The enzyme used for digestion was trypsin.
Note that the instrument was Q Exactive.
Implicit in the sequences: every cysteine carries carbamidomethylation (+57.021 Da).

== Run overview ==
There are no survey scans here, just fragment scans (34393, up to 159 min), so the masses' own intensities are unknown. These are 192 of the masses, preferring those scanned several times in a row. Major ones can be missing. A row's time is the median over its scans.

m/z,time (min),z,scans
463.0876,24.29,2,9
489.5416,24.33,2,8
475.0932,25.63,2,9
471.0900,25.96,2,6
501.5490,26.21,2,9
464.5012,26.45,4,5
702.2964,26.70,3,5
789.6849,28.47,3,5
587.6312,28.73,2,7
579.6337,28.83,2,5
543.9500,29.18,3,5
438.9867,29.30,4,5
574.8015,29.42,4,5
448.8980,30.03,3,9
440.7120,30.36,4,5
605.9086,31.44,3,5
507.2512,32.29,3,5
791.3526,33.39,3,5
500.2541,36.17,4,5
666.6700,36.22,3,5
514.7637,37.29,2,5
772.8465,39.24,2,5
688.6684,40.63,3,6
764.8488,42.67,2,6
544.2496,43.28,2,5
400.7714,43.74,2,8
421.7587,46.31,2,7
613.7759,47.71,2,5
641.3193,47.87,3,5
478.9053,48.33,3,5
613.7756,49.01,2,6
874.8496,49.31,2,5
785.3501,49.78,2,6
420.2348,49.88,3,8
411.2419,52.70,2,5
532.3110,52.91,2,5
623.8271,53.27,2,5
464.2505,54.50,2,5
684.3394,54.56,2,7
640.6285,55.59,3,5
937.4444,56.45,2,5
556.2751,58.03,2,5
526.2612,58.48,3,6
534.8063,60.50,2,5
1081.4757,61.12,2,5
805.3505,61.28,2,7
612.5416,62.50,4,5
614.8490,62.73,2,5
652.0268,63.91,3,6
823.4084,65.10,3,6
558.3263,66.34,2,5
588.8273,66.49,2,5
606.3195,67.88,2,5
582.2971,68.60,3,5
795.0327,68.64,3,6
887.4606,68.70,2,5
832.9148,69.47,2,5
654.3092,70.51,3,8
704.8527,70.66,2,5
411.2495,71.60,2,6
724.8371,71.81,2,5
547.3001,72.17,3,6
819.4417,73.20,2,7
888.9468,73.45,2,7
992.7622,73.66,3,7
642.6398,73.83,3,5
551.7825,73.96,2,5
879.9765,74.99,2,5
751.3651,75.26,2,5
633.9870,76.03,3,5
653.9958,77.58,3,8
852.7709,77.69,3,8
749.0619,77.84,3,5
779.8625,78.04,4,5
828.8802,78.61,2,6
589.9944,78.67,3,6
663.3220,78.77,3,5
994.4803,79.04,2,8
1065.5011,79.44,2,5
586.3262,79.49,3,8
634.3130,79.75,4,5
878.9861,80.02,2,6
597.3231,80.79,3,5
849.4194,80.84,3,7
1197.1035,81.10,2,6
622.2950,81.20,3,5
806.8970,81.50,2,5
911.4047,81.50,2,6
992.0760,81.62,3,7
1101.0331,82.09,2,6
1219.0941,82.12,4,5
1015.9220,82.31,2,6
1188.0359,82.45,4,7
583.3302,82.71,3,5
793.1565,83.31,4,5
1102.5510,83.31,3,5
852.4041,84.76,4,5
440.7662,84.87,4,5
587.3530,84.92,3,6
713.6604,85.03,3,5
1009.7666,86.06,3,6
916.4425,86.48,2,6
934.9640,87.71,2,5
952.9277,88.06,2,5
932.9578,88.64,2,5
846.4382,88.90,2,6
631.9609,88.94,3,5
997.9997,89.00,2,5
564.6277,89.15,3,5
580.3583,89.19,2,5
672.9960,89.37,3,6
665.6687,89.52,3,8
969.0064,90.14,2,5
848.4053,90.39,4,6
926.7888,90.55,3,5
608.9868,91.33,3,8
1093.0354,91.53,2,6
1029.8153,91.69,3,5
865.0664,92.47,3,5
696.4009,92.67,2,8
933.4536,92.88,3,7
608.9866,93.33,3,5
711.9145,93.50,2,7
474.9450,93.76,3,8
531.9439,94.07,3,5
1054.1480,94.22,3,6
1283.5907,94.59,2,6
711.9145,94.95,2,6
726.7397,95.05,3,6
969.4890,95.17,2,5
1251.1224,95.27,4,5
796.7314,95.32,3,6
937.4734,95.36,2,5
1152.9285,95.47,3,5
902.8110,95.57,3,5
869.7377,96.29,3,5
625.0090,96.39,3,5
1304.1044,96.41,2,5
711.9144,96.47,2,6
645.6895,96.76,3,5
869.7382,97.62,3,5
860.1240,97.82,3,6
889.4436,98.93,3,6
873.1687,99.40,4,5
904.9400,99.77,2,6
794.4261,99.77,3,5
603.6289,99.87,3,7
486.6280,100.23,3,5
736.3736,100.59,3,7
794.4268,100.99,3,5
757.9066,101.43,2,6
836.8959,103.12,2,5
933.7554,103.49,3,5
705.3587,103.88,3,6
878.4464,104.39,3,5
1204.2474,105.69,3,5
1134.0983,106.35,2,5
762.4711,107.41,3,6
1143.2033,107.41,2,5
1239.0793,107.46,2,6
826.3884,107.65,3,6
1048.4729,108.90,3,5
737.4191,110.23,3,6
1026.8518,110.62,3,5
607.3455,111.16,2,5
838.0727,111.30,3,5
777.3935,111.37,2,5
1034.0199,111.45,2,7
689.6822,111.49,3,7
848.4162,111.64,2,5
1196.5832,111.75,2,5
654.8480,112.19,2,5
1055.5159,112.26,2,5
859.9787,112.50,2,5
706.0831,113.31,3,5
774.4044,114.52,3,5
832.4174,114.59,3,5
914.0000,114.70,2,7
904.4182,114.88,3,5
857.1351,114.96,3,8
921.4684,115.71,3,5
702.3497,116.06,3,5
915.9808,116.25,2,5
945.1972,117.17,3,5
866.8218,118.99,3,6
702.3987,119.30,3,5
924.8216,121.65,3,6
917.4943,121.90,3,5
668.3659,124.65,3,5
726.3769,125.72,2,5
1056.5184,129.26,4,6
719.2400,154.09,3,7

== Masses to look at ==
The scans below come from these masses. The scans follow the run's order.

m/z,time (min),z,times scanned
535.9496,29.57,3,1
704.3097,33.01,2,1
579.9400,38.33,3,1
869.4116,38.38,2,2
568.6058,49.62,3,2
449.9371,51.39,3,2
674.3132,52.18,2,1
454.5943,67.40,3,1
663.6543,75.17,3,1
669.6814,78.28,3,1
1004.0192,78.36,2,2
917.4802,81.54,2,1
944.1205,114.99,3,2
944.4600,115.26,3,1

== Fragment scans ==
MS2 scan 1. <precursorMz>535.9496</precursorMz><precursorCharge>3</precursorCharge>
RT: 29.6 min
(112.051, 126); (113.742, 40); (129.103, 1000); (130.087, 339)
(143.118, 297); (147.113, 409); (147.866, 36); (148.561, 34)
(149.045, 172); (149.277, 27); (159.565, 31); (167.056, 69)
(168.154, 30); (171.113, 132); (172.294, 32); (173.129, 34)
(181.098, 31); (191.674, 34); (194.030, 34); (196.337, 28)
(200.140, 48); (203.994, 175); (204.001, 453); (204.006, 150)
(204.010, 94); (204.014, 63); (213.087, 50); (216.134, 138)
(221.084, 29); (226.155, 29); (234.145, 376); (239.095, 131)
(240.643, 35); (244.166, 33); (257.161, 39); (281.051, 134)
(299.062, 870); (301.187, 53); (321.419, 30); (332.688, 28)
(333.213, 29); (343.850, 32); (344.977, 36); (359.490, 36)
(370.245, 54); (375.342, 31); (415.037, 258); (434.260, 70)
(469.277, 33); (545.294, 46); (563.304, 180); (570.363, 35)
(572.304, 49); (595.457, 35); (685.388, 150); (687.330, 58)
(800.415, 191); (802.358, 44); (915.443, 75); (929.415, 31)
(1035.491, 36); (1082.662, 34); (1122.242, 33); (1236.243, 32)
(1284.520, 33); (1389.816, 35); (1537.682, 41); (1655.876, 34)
Annotation: 147.113 y1; 234.145 y2; 333.213 y3; 434.260 y4; 563.304 y5; 171.113 b2; 685.388 b7; 800.415 b8; 915.443 b9; 129.103 y1-H2O; 130.087 y1-NH3; 216.134 y2-H2O; 545.294 y5-H2O; 226.155 b5-H2O++; 143.118 a2; 200.140 a3
Likeliest peptide: LGGKLSEDDKETVSK, 0.99

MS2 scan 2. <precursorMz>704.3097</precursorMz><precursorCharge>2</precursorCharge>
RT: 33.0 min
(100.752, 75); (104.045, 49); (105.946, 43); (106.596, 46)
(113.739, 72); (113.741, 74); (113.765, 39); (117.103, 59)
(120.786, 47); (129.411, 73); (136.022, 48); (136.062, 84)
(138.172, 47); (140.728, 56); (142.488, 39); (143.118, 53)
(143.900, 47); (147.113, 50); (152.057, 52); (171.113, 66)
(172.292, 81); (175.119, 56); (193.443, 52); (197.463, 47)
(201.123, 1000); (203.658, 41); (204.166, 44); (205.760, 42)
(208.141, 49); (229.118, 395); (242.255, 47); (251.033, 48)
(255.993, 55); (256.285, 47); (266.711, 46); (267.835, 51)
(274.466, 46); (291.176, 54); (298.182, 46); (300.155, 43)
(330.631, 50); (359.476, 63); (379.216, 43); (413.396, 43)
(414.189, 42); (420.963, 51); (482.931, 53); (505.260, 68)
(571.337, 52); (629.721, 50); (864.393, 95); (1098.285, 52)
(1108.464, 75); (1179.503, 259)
Annotation: 147.113 y1; 505.260 y4; 864.393 y7; 1108.464 y9; 1179.503 y10; 229.118 b2; 300.155 b3; 201.123 a2
Likeliest peptide: DIADEEETTQEK, 0.70

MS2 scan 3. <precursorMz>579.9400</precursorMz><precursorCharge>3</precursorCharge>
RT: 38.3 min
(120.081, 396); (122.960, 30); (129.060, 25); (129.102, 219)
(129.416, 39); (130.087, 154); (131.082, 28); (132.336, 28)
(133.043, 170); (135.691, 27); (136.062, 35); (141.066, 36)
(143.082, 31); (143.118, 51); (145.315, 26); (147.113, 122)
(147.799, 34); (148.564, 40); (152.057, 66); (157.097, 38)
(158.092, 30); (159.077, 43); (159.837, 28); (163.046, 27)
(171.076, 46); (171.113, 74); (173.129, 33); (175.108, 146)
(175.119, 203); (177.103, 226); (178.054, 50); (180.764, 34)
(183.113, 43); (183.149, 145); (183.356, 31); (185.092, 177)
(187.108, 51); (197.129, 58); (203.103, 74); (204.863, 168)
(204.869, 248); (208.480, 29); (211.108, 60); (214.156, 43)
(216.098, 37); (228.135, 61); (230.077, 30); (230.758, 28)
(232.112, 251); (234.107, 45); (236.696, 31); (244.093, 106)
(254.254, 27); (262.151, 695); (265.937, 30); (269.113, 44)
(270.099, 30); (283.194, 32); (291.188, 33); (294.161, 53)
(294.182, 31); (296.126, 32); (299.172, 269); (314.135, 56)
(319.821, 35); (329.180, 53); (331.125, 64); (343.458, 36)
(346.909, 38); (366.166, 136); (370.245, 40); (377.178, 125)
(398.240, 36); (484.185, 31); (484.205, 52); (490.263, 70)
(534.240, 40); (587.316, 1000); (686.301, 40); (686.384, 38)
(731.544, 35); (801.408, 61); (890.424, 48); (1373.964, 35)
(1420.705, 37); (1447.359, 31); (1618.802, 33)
Annotation: 175.119 y1; 262.151 y2; 377.178 y3; 490.263 y4; 587.316 y5; 294.161 y5++; 686.384 y6; 801.408 y7; 203.103 b2; 534.240 b5; 158.092 y1-NH3; 185.092 b2-H2O; 314.135 b3-H2O; 175.108 a2; 331.125 int. SQD
Likeliest peptide: TTETTSTSQDVPIDSR, 0.90

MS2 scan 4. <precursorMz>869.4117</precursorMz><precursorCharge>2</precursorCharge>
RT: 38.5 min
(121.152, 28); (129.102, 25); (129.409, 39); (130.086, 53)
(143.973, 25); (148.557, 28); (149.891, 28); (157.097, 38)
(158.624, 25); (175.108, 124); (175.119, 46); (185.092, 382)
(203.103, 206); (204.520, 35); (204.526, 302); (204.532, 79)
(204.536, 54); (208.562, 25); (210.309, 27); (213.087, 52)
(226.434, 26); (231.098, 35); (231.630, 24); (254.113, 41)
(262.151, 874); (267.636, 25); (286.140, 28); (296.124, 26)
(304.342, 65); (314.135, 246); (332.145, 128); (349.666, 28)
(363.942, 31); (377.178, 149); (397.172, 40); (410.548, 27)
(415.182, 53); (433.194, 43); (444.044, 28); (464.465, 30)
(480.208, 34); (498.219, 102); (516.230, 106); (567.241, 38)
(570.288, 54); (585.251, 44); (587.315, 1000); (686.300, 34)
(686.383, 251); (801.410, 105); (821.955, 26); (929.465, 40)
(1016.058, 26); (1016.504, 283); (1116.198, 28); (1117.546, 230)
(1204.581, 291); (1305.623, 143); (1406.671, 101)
The same neutral mass as scan 3, in a different charge state and at about the same time. Shared peaks include that scan's b2, y1, y2, y3, y5, y6 and y7.
Annotation: 175.119 y1; 262.151 y2; 377.178 y3; 587.315 y5; 686.383 y6; 801.410 y7; 929.465 y8; 1016.504 y9; 1117.546 y10; 1204.581 y11; 1305.623 y12; 1406.671 y13; 203.103 b2; 332.145 b3; 433.194 b4; 570.288 y5-NH3; 185.092 b2-H2O; 314.135 b3-H2O; 415.182 b4-H2O; 516.230 b5-H2O; 175.108 a2; 213.087 int. TE-H2O; 231.098 int. TE
Likeliest peptide: TTETTSTSQDVPIDSR, 0.99

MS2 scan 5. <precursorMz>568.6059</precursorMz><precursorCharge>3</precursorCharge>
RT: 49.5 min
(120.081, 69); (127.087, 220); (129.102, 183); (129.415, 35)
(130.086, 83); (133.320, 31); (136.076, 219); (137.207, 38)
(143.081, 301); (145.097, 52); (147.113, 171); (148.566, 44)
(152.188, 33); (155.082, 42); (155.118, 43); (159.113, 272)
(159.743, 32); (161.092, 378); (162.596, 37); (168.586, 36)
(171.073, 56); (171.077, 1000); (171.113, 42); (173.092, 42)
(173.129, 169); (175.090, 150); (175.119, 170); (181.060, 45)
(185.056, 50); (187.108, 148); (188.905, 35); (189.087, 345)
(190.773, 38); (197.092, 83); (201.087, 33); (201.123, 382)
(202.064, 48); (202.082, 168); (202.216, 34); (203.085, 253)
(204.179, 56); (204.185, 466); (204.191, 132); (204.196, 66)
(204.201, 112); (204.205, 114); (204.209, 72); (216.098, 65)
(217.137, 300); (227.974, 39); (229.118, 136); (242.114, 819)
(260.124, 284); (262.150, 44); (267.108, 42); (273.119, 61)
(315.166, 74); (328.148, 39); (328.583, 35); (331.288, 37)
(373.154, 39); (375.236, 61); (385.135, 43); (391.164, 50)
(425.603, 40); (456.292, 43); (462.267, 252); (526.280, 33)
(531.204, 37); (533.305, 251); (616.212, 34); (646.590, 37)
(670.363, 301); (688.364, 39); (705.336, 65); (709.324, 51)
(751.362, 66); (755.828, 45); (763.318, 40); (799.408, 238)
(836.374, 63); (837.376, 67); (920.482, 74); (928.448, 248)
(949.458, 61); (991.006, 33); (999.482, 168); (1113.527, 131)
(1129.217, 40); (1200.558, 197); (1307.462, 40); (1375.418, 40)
Annotation: 175.119 y1; 262.150 y2; 375.236 y3; 462.267 y4; 533.305 y5; 670.363 y6; 799.408 y7; 928.448 y8; 999.482 y9; 1113.527 y10; 1200.558 y11; 189.087 b2; 260.124 b3; 391.164 b4; 171.077 b2-H2O; 242.114 b3-H2O; 373.154 b4-H2O; 161.092 a2; 145.097 int. TA-CO; 155.082 int. TA-H2O; 173.092 int. TA; 173.129 int. LS-CO; 175.090 int. AM-CO; 201.087 int. AE; 201.123 int. LS; 202.082 int. SN; 203.085 int. AM; 267.108 int. EH; 273.119 int. SNA; 315.166 int. LSN
Likeliest peptide: STAMLSNAEEHASLSR, 0.99

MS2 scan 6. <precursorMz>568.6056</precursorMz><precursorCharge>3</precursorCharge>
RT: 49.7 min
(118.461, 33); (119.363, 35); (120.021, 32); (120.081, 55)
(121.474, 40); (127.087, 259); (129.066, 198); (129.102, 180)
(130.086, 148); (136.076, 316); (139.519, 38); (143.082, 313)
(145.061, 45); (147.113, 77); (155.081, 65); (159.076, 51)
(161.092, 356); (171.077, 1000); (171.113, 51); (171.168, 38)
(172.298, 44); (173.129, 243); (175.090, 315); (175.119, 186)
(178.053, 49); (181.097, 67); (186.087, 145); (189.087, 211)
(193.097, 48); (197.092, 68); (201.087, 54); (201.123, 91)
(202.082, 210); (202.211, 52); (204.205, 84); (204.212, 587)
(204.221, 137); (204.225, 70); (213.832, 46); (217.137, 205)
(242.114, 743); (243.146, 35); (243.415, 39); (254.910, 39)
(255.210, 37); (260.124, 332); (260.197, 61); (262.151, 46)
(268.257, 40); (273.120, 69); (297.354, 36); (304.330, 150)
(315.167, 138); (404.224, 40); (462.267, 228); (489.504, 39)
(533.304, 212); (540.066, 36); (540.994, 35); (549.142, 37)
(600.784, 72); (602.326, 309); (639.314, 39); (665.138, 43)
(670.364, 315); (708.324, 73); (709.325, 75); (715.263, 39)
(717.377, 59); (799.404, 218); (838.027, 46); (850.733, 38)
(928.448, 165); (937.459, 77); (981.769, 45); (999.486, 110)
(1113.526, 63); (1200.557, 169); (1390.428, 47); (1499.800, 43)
Same precursor as scan 5 and at about the same time. Recurring here: that scan's y4, y5, y6, y7, y8, y9, y10 and y11.
Annotation: 175.119 y1; 262.151 y2; 462.267 y4; 533.304 y5; 670.364 y6; 799.404 y7; 928.448 y8; 999.486 y9; 1113.526 y10; 1200.557 y11; 600.784 y11++; 189.087 b2; 260.124 b3; 171.077 b2-H2O; 242.114 b3-H2O; 161.092 a2; 159.076 int. AS; 173.129 int. LS-CO; 186.087 int. NA; 201.087 int. AE; 201.123 int. LS; 202.082 int. SN; 273.120 int. SNA; 315.167 int. LSN
Likeliest peptide: STAMLSNAEEHASLSR, 0.99

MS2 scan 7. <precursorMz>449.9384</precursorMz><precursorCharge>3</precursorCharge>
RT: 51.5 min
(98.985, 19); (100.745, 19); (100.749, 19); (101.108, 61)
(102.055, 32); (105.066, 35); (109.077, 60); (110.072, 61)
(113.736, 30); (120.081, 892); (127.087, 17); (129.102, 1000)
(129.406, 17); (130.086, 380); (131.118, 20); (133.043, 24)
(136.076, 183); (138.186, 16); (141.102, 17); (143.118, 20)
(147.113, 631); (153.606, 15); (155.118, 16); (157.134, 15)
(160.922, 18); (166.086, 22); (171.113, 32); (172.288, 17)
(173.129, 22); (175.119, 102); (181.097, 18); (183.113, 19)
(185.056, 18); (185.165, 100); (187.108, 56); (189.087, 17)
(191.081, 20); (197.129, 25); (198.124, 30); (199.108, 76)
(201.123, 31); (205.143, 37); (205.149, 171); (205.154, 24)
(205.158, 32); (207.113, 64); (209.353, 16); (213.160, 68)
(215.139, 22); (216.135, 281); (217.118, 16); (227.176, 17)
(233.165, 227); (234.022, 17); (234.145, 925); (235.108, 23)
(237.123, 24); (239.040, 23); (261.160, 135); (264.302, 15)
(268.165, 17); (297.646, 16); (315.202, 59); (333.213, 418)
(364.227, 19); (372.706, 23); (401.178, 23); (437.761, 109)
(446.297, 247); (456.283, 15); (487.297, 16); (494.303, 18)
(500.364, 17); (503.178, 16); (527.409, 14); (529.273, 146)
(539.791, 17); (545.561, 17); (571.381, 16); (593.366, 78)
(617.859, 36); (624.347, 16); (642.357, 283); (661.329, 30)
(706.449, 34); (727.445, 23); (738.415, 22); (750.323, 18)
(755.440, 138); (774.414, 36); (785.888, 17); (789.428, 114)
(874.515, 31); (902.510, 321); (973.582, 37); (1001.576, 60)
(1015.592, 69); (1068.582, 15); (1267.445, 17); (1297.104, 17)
Annotation: 147.113 y1; 234.145 y2; 333.213 y3; 446.297 y4; 593.366 y5; 706.449 y6; 617.859 y10++; 642.357 b5; 755.440 b6; 902.510 b7; 1015.592 b8; 129.102 y1-H2O; 130.086 y1-NH3; 216.135 y2-H2O; 217.118 y2-NH3; 315.202 y3-H2O; 215.139 y4-NH3++; 624.347 b5-H2O; 738.415 b6-NH3; 727.445 a6; 874.515 a7; 185.165 int. IV-CO; 187.108 int. VS; 213.160 int. IV; 233.165 int. LF-CO; 261.160 int. LF; 401.178 int. RED; 529.273 int. KRED; 101.108 immonium K; 102.055 immonium E; 120.081 immonium F
Likeliest peptide: IKREDLFIVSK, 0.99

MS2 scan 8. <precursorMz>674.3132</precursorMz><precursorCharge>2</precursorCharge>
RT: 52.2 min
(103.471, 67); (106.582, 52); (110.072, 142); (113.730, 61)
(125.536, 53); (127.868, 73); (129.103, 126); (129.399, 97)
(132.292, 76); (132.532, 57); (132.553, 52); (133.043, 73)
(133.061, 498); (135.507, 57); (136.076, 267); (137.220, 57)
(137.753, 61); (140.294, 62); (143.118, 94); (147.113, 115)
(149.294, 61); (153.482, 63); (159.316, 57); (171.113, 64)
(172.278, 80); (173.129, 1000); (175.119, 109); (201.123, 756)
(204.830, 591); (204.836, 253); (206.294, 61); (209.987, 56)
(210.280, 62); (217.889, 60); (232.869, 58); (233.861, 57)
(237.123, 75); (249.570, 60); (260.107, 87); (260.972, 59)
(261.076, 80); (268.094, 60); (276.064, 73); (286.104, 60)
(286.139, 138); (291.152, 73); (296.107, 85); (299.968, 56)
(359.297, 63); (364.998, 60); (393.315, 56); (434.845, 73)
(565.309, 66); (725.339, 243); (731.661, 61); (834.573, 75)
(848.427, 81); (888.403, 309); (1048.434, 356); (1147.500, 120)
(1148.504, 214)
Annotation: 175.119 y1; 565.309 y5; 725.339 y6; 888.403 y7; 1048.434 y8; 1147.500 y9; 201.123 b2; 173.129 a2; 133.043 immonium C(cam); 136.076 immonium Y
Likeliest peptide: TVVCYCAVGYR, 0.99

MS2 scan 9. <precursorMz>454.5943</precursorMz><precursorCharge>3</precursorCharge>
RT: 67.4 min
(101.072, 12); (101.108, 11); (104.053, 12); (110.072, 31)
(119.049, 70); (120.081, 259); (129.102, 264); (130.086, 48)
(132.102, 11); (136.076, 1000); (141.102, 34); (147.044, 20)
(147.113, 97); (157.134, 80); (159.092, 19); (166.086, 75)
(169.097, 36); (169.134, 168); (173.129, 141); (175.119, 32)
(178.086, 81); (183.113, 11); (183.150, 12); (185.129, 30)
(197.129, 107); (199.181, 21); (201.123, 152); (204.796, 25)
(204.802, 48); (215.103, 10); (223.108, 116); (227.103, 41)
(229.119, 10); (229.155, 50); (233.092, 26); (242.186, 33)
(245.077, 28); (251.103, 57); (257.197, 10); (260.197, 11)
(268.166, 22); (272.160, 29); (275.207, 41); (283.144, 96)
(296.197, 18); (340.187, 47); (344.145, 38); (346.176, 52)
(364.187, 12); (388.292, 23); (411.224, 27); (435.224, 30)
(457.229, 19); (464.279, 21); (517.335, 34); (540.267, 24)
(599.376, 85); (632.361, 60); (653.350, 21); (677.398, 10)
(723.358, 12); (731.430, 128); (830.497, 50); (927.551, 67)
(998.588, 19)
Annotation: 147.113 y1; 275.207 y2; 388.292 y3; 517.335 y4; 632.361 y5; 731.430 y6; 830.497 y7; 927.551 y8; 464.279 y8++; 998.588 y9; 251.103 b2; 364.187 b3; 435.224 b4; 129.102 y1-H2O; 130.086 y1-NH3; 257.197 y2-H2O; 233.092 b2-H2O; 346.176 b3-H2O; 223.108 a2; 141.102 int. AP-CO; 157.134 int. LA-CO; 169.097 int. AP; 169.134 int. PV-CO; 173.129 int. SL-CO; 183.113 int. SL-H2O; 185.129 int. LA; 197.129 int. PV; 201.123 int. SL; 215.103 int. VD; 242.186 int. LK; 245.077 int. DE; 268.166 int. APV; 272.160 int. SLA; 296.197 int. PVV; 344.145 int. VDE; 411.224 int. PVVD; 457.229 int. VDEL; 540.267 int. PVVDE; 653.350 int. PVVDEL; 101.108 immonium K; 136.076 immonium Y
Likeliest peptide: YSLAPVVDELKK, 0.99

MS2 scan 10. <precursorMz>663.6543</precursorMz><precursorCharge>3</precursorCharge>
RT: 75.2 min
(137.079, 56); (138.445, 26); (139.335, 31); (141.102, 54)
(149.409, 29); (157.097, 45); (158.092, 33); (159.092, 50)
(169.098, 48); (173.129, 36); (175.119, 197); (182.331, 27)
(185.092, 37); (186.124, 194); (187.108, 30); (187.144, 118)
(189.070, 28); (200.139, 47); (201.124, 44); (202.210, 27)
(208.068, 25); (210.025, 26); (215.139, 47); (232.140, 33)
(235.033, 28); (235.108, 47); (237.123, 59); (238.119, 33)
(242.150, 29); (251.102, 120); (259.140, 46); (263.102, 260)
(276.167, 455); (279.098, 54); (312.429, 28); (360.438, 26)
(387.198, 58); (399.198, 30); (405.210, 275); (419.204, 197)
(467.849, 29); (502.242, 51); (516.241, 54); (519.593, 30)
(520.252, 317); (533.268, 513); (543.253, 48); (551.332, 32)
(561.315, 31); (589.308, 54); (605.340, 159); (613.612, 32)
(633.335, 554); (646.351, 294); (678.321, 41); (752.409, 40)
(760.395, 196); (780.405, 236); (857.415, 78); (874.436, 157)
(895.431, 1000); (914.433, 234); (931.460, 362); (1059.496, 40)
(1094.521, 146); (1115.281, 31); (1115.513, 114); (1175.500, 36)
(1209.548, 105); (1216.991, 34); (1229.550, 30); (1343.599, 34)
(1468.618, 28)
Annotation: 175.119 y1; 276.167 y2; 405.210 y3; 533.268 y4; 646.351 y5; 760.395 y6; 874.436 y7; 931.460 y8; 1094.521 y9; 1209.548 y10; 419.204 b3; 520.252 b4; 633.335 b5; 780.405 b6; 895.431 b7; 1115.513 b9; 1229.550 b10; 1343.599 b11; 158.092 y1-NH3; 259.140 y2-NH3; 387.198 y3-H2O; 516.241 y4-NH3; 857.415 y7-NH3; 914.433 y8-NH3; 502.242 b4-H2O; 605.340 a5; 752.409 a6; 187.144 int. TI-CO; 215.139 int. TI; 235.108 int. FD-CO; 242.150 int. LQ; 251.102 int. DY-CO; 263.102 int. FD; 279.098 int. DY; 399.198 int. GNNL
Likeliest peptide: RFDTIFDYGNNLQETR, 0.99

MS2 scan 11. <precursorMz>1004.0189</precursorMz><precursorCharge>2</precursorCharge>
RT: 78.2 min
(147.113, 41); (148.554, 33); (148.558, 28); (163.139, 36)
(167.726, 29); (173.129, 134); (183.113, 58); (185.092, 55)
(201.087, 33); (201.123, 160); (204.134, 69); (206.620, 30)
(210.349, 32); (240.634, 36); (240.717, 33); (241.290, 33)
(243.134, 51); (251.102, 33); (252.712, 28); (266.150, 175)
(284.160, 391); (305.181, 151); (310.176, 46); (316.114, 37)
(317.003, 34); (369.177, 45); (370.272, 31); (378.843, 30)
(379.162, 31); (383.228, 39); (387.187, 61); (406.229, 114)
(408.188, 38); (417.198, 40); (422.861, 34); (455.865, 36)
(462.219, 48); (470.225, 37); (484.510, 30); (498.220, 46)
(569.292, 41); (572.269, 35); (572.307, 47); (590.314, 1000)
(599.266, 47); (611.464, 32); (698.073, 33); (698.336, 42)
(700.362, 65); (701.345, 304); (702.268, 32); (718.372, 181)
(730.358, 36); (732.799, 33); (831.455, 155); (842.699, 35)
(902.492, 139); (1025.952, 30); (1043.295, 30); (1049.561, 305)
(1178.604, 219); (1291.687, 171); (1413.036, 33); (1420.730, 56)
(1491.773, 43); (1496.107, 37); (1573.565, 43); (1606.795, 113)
Annotation: 147.113 y1; 204.134 y2; 305.181 y3; 406.229 y4; 590.314 y6; 718.372 y7; 831.455 y8; 902.492 y9; 1049.561 y10; 1178.604 y11; 1291.687 y12; 1420.730 y13; 1491.773 y14; 1606.795 y15; 201.123 b2; 572.307 y6-H2O; 700.362 y7-H2O; 701.345 y7-NH3; 183.113 b2-H2O; 284.160 b3-H2O; 383.228 b4-H2O; 569.292 b6-H2O; 698.336 b7-H2O; 173.129 a2; 185.092 int. PS; 201.087 int. AE; 243.134 int. EL; 316.114 int. DAE; 387.187 int. TVDA; 417.198 int. TTVD
Likeliest peptide: VTTVDAELEFAIQPSTTGK, 0.99

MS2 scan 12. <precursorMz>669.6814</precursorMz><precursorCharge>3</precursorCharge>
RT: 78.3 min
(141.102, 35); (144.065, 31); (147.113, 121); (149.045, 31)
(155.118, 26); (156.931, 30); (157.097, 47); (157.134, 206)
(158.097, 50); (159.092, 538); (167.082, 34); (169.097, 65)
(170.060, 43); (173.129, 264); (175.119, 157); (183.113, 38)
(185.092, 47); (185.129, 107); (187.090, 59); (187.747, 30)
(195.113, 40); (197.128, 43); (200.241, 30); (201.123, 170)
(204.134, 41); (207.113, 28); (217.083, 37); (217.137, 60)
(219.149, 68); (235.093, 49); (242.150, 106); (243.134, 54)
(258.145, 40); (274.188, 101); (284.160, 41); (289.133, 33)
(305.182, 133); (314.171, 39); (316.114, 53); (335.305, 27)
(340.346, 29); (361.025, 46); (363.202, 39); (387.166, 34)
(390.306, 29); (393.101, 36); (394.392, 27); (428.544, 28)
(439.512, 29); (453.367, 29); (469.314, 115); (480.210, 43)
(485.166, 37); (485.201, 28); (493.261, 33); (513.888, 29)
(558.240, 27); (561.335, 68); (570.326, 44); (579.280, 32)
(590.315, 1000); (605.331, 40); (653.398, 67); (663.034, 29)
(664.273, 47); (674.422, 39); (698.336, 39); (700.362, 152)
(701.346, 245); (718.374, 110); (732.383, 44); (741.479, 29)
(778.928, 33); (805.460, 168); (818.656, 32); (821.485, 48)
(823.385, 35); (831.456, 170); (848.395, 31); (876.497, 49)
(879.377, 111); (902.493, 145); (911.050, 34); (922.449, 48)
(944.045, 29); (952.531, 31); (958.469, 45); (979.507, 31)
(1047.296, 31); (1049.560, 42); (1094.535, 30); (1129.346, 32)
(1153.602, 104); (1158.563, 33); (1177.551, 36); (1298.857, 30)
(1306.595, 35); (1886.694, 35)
The same neutral mass as scan 11, at another charge and at about the same time. The peaks in common include that scan's y1, y2, y3, y6, y7, y8, y9 and y10.
Annotation: 147.113 y1; 204.134 y2; 305.182 y3; 493.261 y5; 590.315 y6; 718.374 y7; 831.456 y8; 902.493 y9; 1049.560 y10; 201.123 b2; 958.469 b9; 700.362 y7-H2O; 701.346 y7-NH3; 183.113 b2-H2O; 284.160 b3-H2O; 698.336 b7-H2O; 1158.563 b11-H2O; 173.129 a2; 314.171 int. AEL; 316.114 int. DAE
Likeliest peptide: VTTVDAELEFAIQPSTTGK, 0.99

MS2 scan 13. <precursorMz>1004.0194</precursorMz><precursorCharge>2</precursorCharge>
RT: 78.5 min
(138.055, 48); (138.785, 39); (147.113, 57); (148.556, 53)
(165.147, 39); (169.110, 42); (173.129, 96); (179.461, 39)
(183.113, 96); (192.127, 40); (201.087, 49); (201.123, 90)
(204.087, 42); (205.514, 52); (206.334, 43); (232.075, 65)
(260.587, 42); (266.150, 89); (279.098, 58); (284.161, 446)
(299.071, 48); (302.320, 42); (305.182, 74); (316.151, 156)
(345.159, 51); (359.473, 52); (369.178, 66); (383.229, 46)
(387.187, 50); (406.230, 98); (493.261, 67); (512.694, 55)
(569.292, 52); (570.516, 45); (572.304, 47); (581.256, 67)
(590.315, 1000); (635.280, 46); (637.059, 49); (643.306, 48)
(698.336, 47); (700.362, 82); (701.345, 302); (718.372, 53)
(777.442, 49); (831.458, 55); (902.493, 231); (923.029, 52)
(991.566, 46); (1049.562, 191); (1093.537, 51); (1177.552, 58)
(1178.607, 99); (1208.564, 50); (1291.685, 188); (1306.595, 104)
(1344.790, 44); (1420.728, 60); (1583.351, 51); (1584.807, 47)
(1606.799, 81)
The same precursor as scan 11 and at about the same time. Recurring here: that scan's y7, y8, y9, y10, y11, y12, y13 and y15.
Annotation: 147.113 y1; 305.182 y3; 406.230 y4; 493.261 y5; 590.315 y6; 718.372 y7; 831.458 y8; 902.493 y9; 1049.562 y10; 1178.607 y11; 1291.685 y12; 1420.728 y13; 1606.799 y15; 201.123 b2; 572.304 y6-H2O; 700.362 y7-H2O; 701.345 y7-NH3; 183.113 b2-H2O; 284.161 b3-H2O; 383.229 b4-H2O; 569.292 b6-H2O; 698.336 b7-H2O; 173.129 a2; 201.087 int. AE; 316.151 int. TVD; 387.187 int. TVDA
Likeliest peptide: VTTVDAELEFAIQPSTTGK, 0.99

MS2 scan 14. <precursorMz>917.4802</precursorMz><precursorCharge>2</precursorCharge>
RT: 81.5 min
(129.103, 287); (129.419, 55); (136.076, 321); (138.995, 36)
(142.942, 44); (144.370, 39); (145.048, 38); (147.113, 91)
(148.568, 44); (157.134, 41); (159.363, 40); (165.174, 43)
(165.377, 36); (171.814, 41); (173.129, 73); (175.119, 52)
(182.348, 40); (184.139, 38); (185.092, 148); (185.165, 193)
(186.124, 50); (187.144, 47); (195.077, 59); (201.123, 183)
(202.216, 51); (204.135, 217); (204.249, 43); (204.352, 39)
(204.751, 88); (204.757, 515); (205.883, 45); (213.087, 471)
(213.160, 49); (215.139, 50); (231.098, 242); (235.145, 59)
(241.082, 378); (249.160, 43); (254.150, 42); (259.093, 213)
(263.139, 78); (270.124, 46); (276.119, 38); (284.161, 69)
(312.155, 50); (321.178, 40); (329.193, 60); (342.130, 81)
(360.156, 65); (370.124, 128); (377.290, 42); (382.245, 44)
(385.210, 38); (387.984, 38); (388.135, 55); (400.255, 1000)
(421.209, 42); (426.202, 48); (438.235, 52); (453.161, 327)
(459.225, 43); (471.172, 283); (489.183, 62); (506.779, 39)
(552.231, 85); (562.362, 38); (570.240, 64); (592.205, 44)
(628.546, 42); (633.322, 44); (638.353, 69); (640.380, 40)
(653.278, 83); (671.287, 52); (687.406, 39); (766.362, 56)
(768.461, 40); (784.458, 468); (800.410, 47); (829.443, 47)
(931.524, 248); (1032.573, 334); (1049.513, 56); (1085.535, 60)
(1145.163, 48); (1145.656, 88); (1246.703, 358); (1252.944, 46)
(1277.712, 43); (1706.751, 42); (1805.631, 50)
Annotation: 147.113 y1; 204.135 y2; 400.255 y4; 687.406 y7; 784.458 y8; 931.524 y9; 1032.573 y10; 1145.656 y11; 1246.703 y12; 259.093 b2; 388.135 b3; 489.183 b4; 129.103 y1-H2O; 186.124 y2-H2O; 382.245 y4-H2O; 241.082 b2-H2O; 370.124 b3-H2O; 471.172 b4-H2O; 570.240 b5-H2O; 671.287 b6-H2O; 231.098 a2; 173.129 int. TV-CO; 185.092 int. PS; 187.144 int. TI-CO; 201.123 int. TV; 215.139 int. TI; 254.150 int. PVG; 385.210 int. PSSL
Likeliest peptide: EEETVTITFPSSLPVGK, 0.99

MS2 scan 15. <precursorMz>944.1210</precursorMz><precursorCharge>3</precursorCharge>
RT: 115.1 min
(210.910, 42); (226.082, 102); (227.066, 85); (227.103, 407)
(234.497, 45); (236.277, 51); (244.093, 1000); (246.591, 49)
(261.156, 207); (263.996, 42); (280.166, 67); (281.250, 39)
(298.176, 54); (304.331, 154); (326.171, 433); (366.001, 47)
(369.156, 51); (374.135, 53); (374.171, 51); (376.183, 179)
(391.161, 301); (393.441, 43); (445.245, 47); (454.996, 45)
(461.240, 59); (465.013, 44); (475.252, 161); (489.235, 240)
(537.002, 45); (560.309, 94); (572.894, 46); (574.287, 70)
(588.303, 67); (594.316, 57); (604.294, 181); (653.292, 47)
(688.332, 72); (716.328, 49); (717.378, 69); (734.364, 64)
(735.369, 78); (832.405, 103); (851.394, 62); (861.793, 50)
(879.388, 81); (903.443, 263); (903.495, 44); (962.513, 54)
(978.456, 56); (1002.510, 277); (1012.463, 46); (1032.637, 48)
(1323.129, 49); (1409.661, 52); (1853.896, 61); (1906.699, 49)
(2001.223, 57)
Annotation: 261.156 y2; 376.183 y3; 475.252 y4; 604.294 y5; 717.378 y6; 832.405 y7; 903.443 y8; 1002.510 y9; 244.093 b2; 391.161 b3; 716.328 b6; 879.388 b7; 978.456 b8; 574.287 y10-H2O++; 226.082 b2-H2O; 227.066 b2-NH3; 374.135 b3-NH3; 688.332 a6; 851.394 a7; 227.103 int. PE; 280.166 int. VPT-H2O; 298.176 int. VPT; 326.171 int. PEV; 374.171 int. FPE; 445.245 int. PTVF; 461.240 int. YVPT; 489.235 int. PEVY; 588.303 int. PEVYV
Likeliest peptide: DQFPEVYVPTVFENYVADIEVDNK, 0.99

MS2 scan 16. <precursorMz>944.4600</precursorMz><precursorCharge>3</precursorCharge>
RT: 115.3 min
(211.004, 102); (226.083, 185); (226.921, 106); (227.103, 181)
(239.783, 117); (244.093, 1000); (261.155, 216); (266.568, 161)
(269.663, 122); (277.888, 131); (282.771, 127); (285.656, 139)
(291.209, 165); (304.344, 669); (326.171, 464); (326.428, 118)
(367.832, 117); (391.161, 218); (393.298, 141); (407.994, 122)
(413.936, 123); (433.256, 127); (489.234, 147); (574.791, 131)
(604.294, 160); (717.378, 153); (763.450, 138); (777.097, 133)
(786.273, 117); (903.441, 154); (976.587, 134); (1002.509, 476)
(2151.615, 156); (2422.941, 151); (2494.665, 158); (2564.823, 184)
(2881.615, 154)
Annotation: 261.155 y2; 604.294 y5; 717.378 y6; 903.441 y8; 1002.509 y9; 244.093 b2; 391.161 b3; 226.083 b2-H2O; 326.171 int. PEV; 489.234 int. PEVY
Likeliest peptide: DQFPEVYVPTVFENYVADIEVDNK at M+1, 0.90

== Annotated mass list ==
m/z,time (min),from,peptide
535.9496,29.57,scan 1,LGGKLSEDDKETVSK
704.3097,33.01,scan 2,DIADEEETTQEK (uncertain)
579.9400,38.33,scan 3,TTETTSTSQDVPIDSR
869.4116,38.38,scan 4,TTETTSTSQDVPIDSR
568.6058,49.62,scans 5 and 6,STAMLSNAEEHASLSR
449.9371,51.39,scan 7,IKREDLFIVSK
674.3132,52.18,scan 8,TVVCYCAVGYR
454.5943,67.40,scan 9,YSLAPVVDELKK
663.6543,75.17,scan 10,RFDTIFDYGNNLQETR
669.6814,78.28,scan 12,VTTVDAELEFAIQPSTTGK
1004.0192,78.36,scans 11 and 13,VTTVDAELEFAIQPSTTGK
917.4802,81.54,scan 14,EEETVTITFPSSLPVGK
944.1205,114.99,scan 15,DQFPEVYVPTVFENYVADIEVDNK
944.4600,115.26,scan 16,DQFPEVYVPTVFENYVADIEVDNK at M+1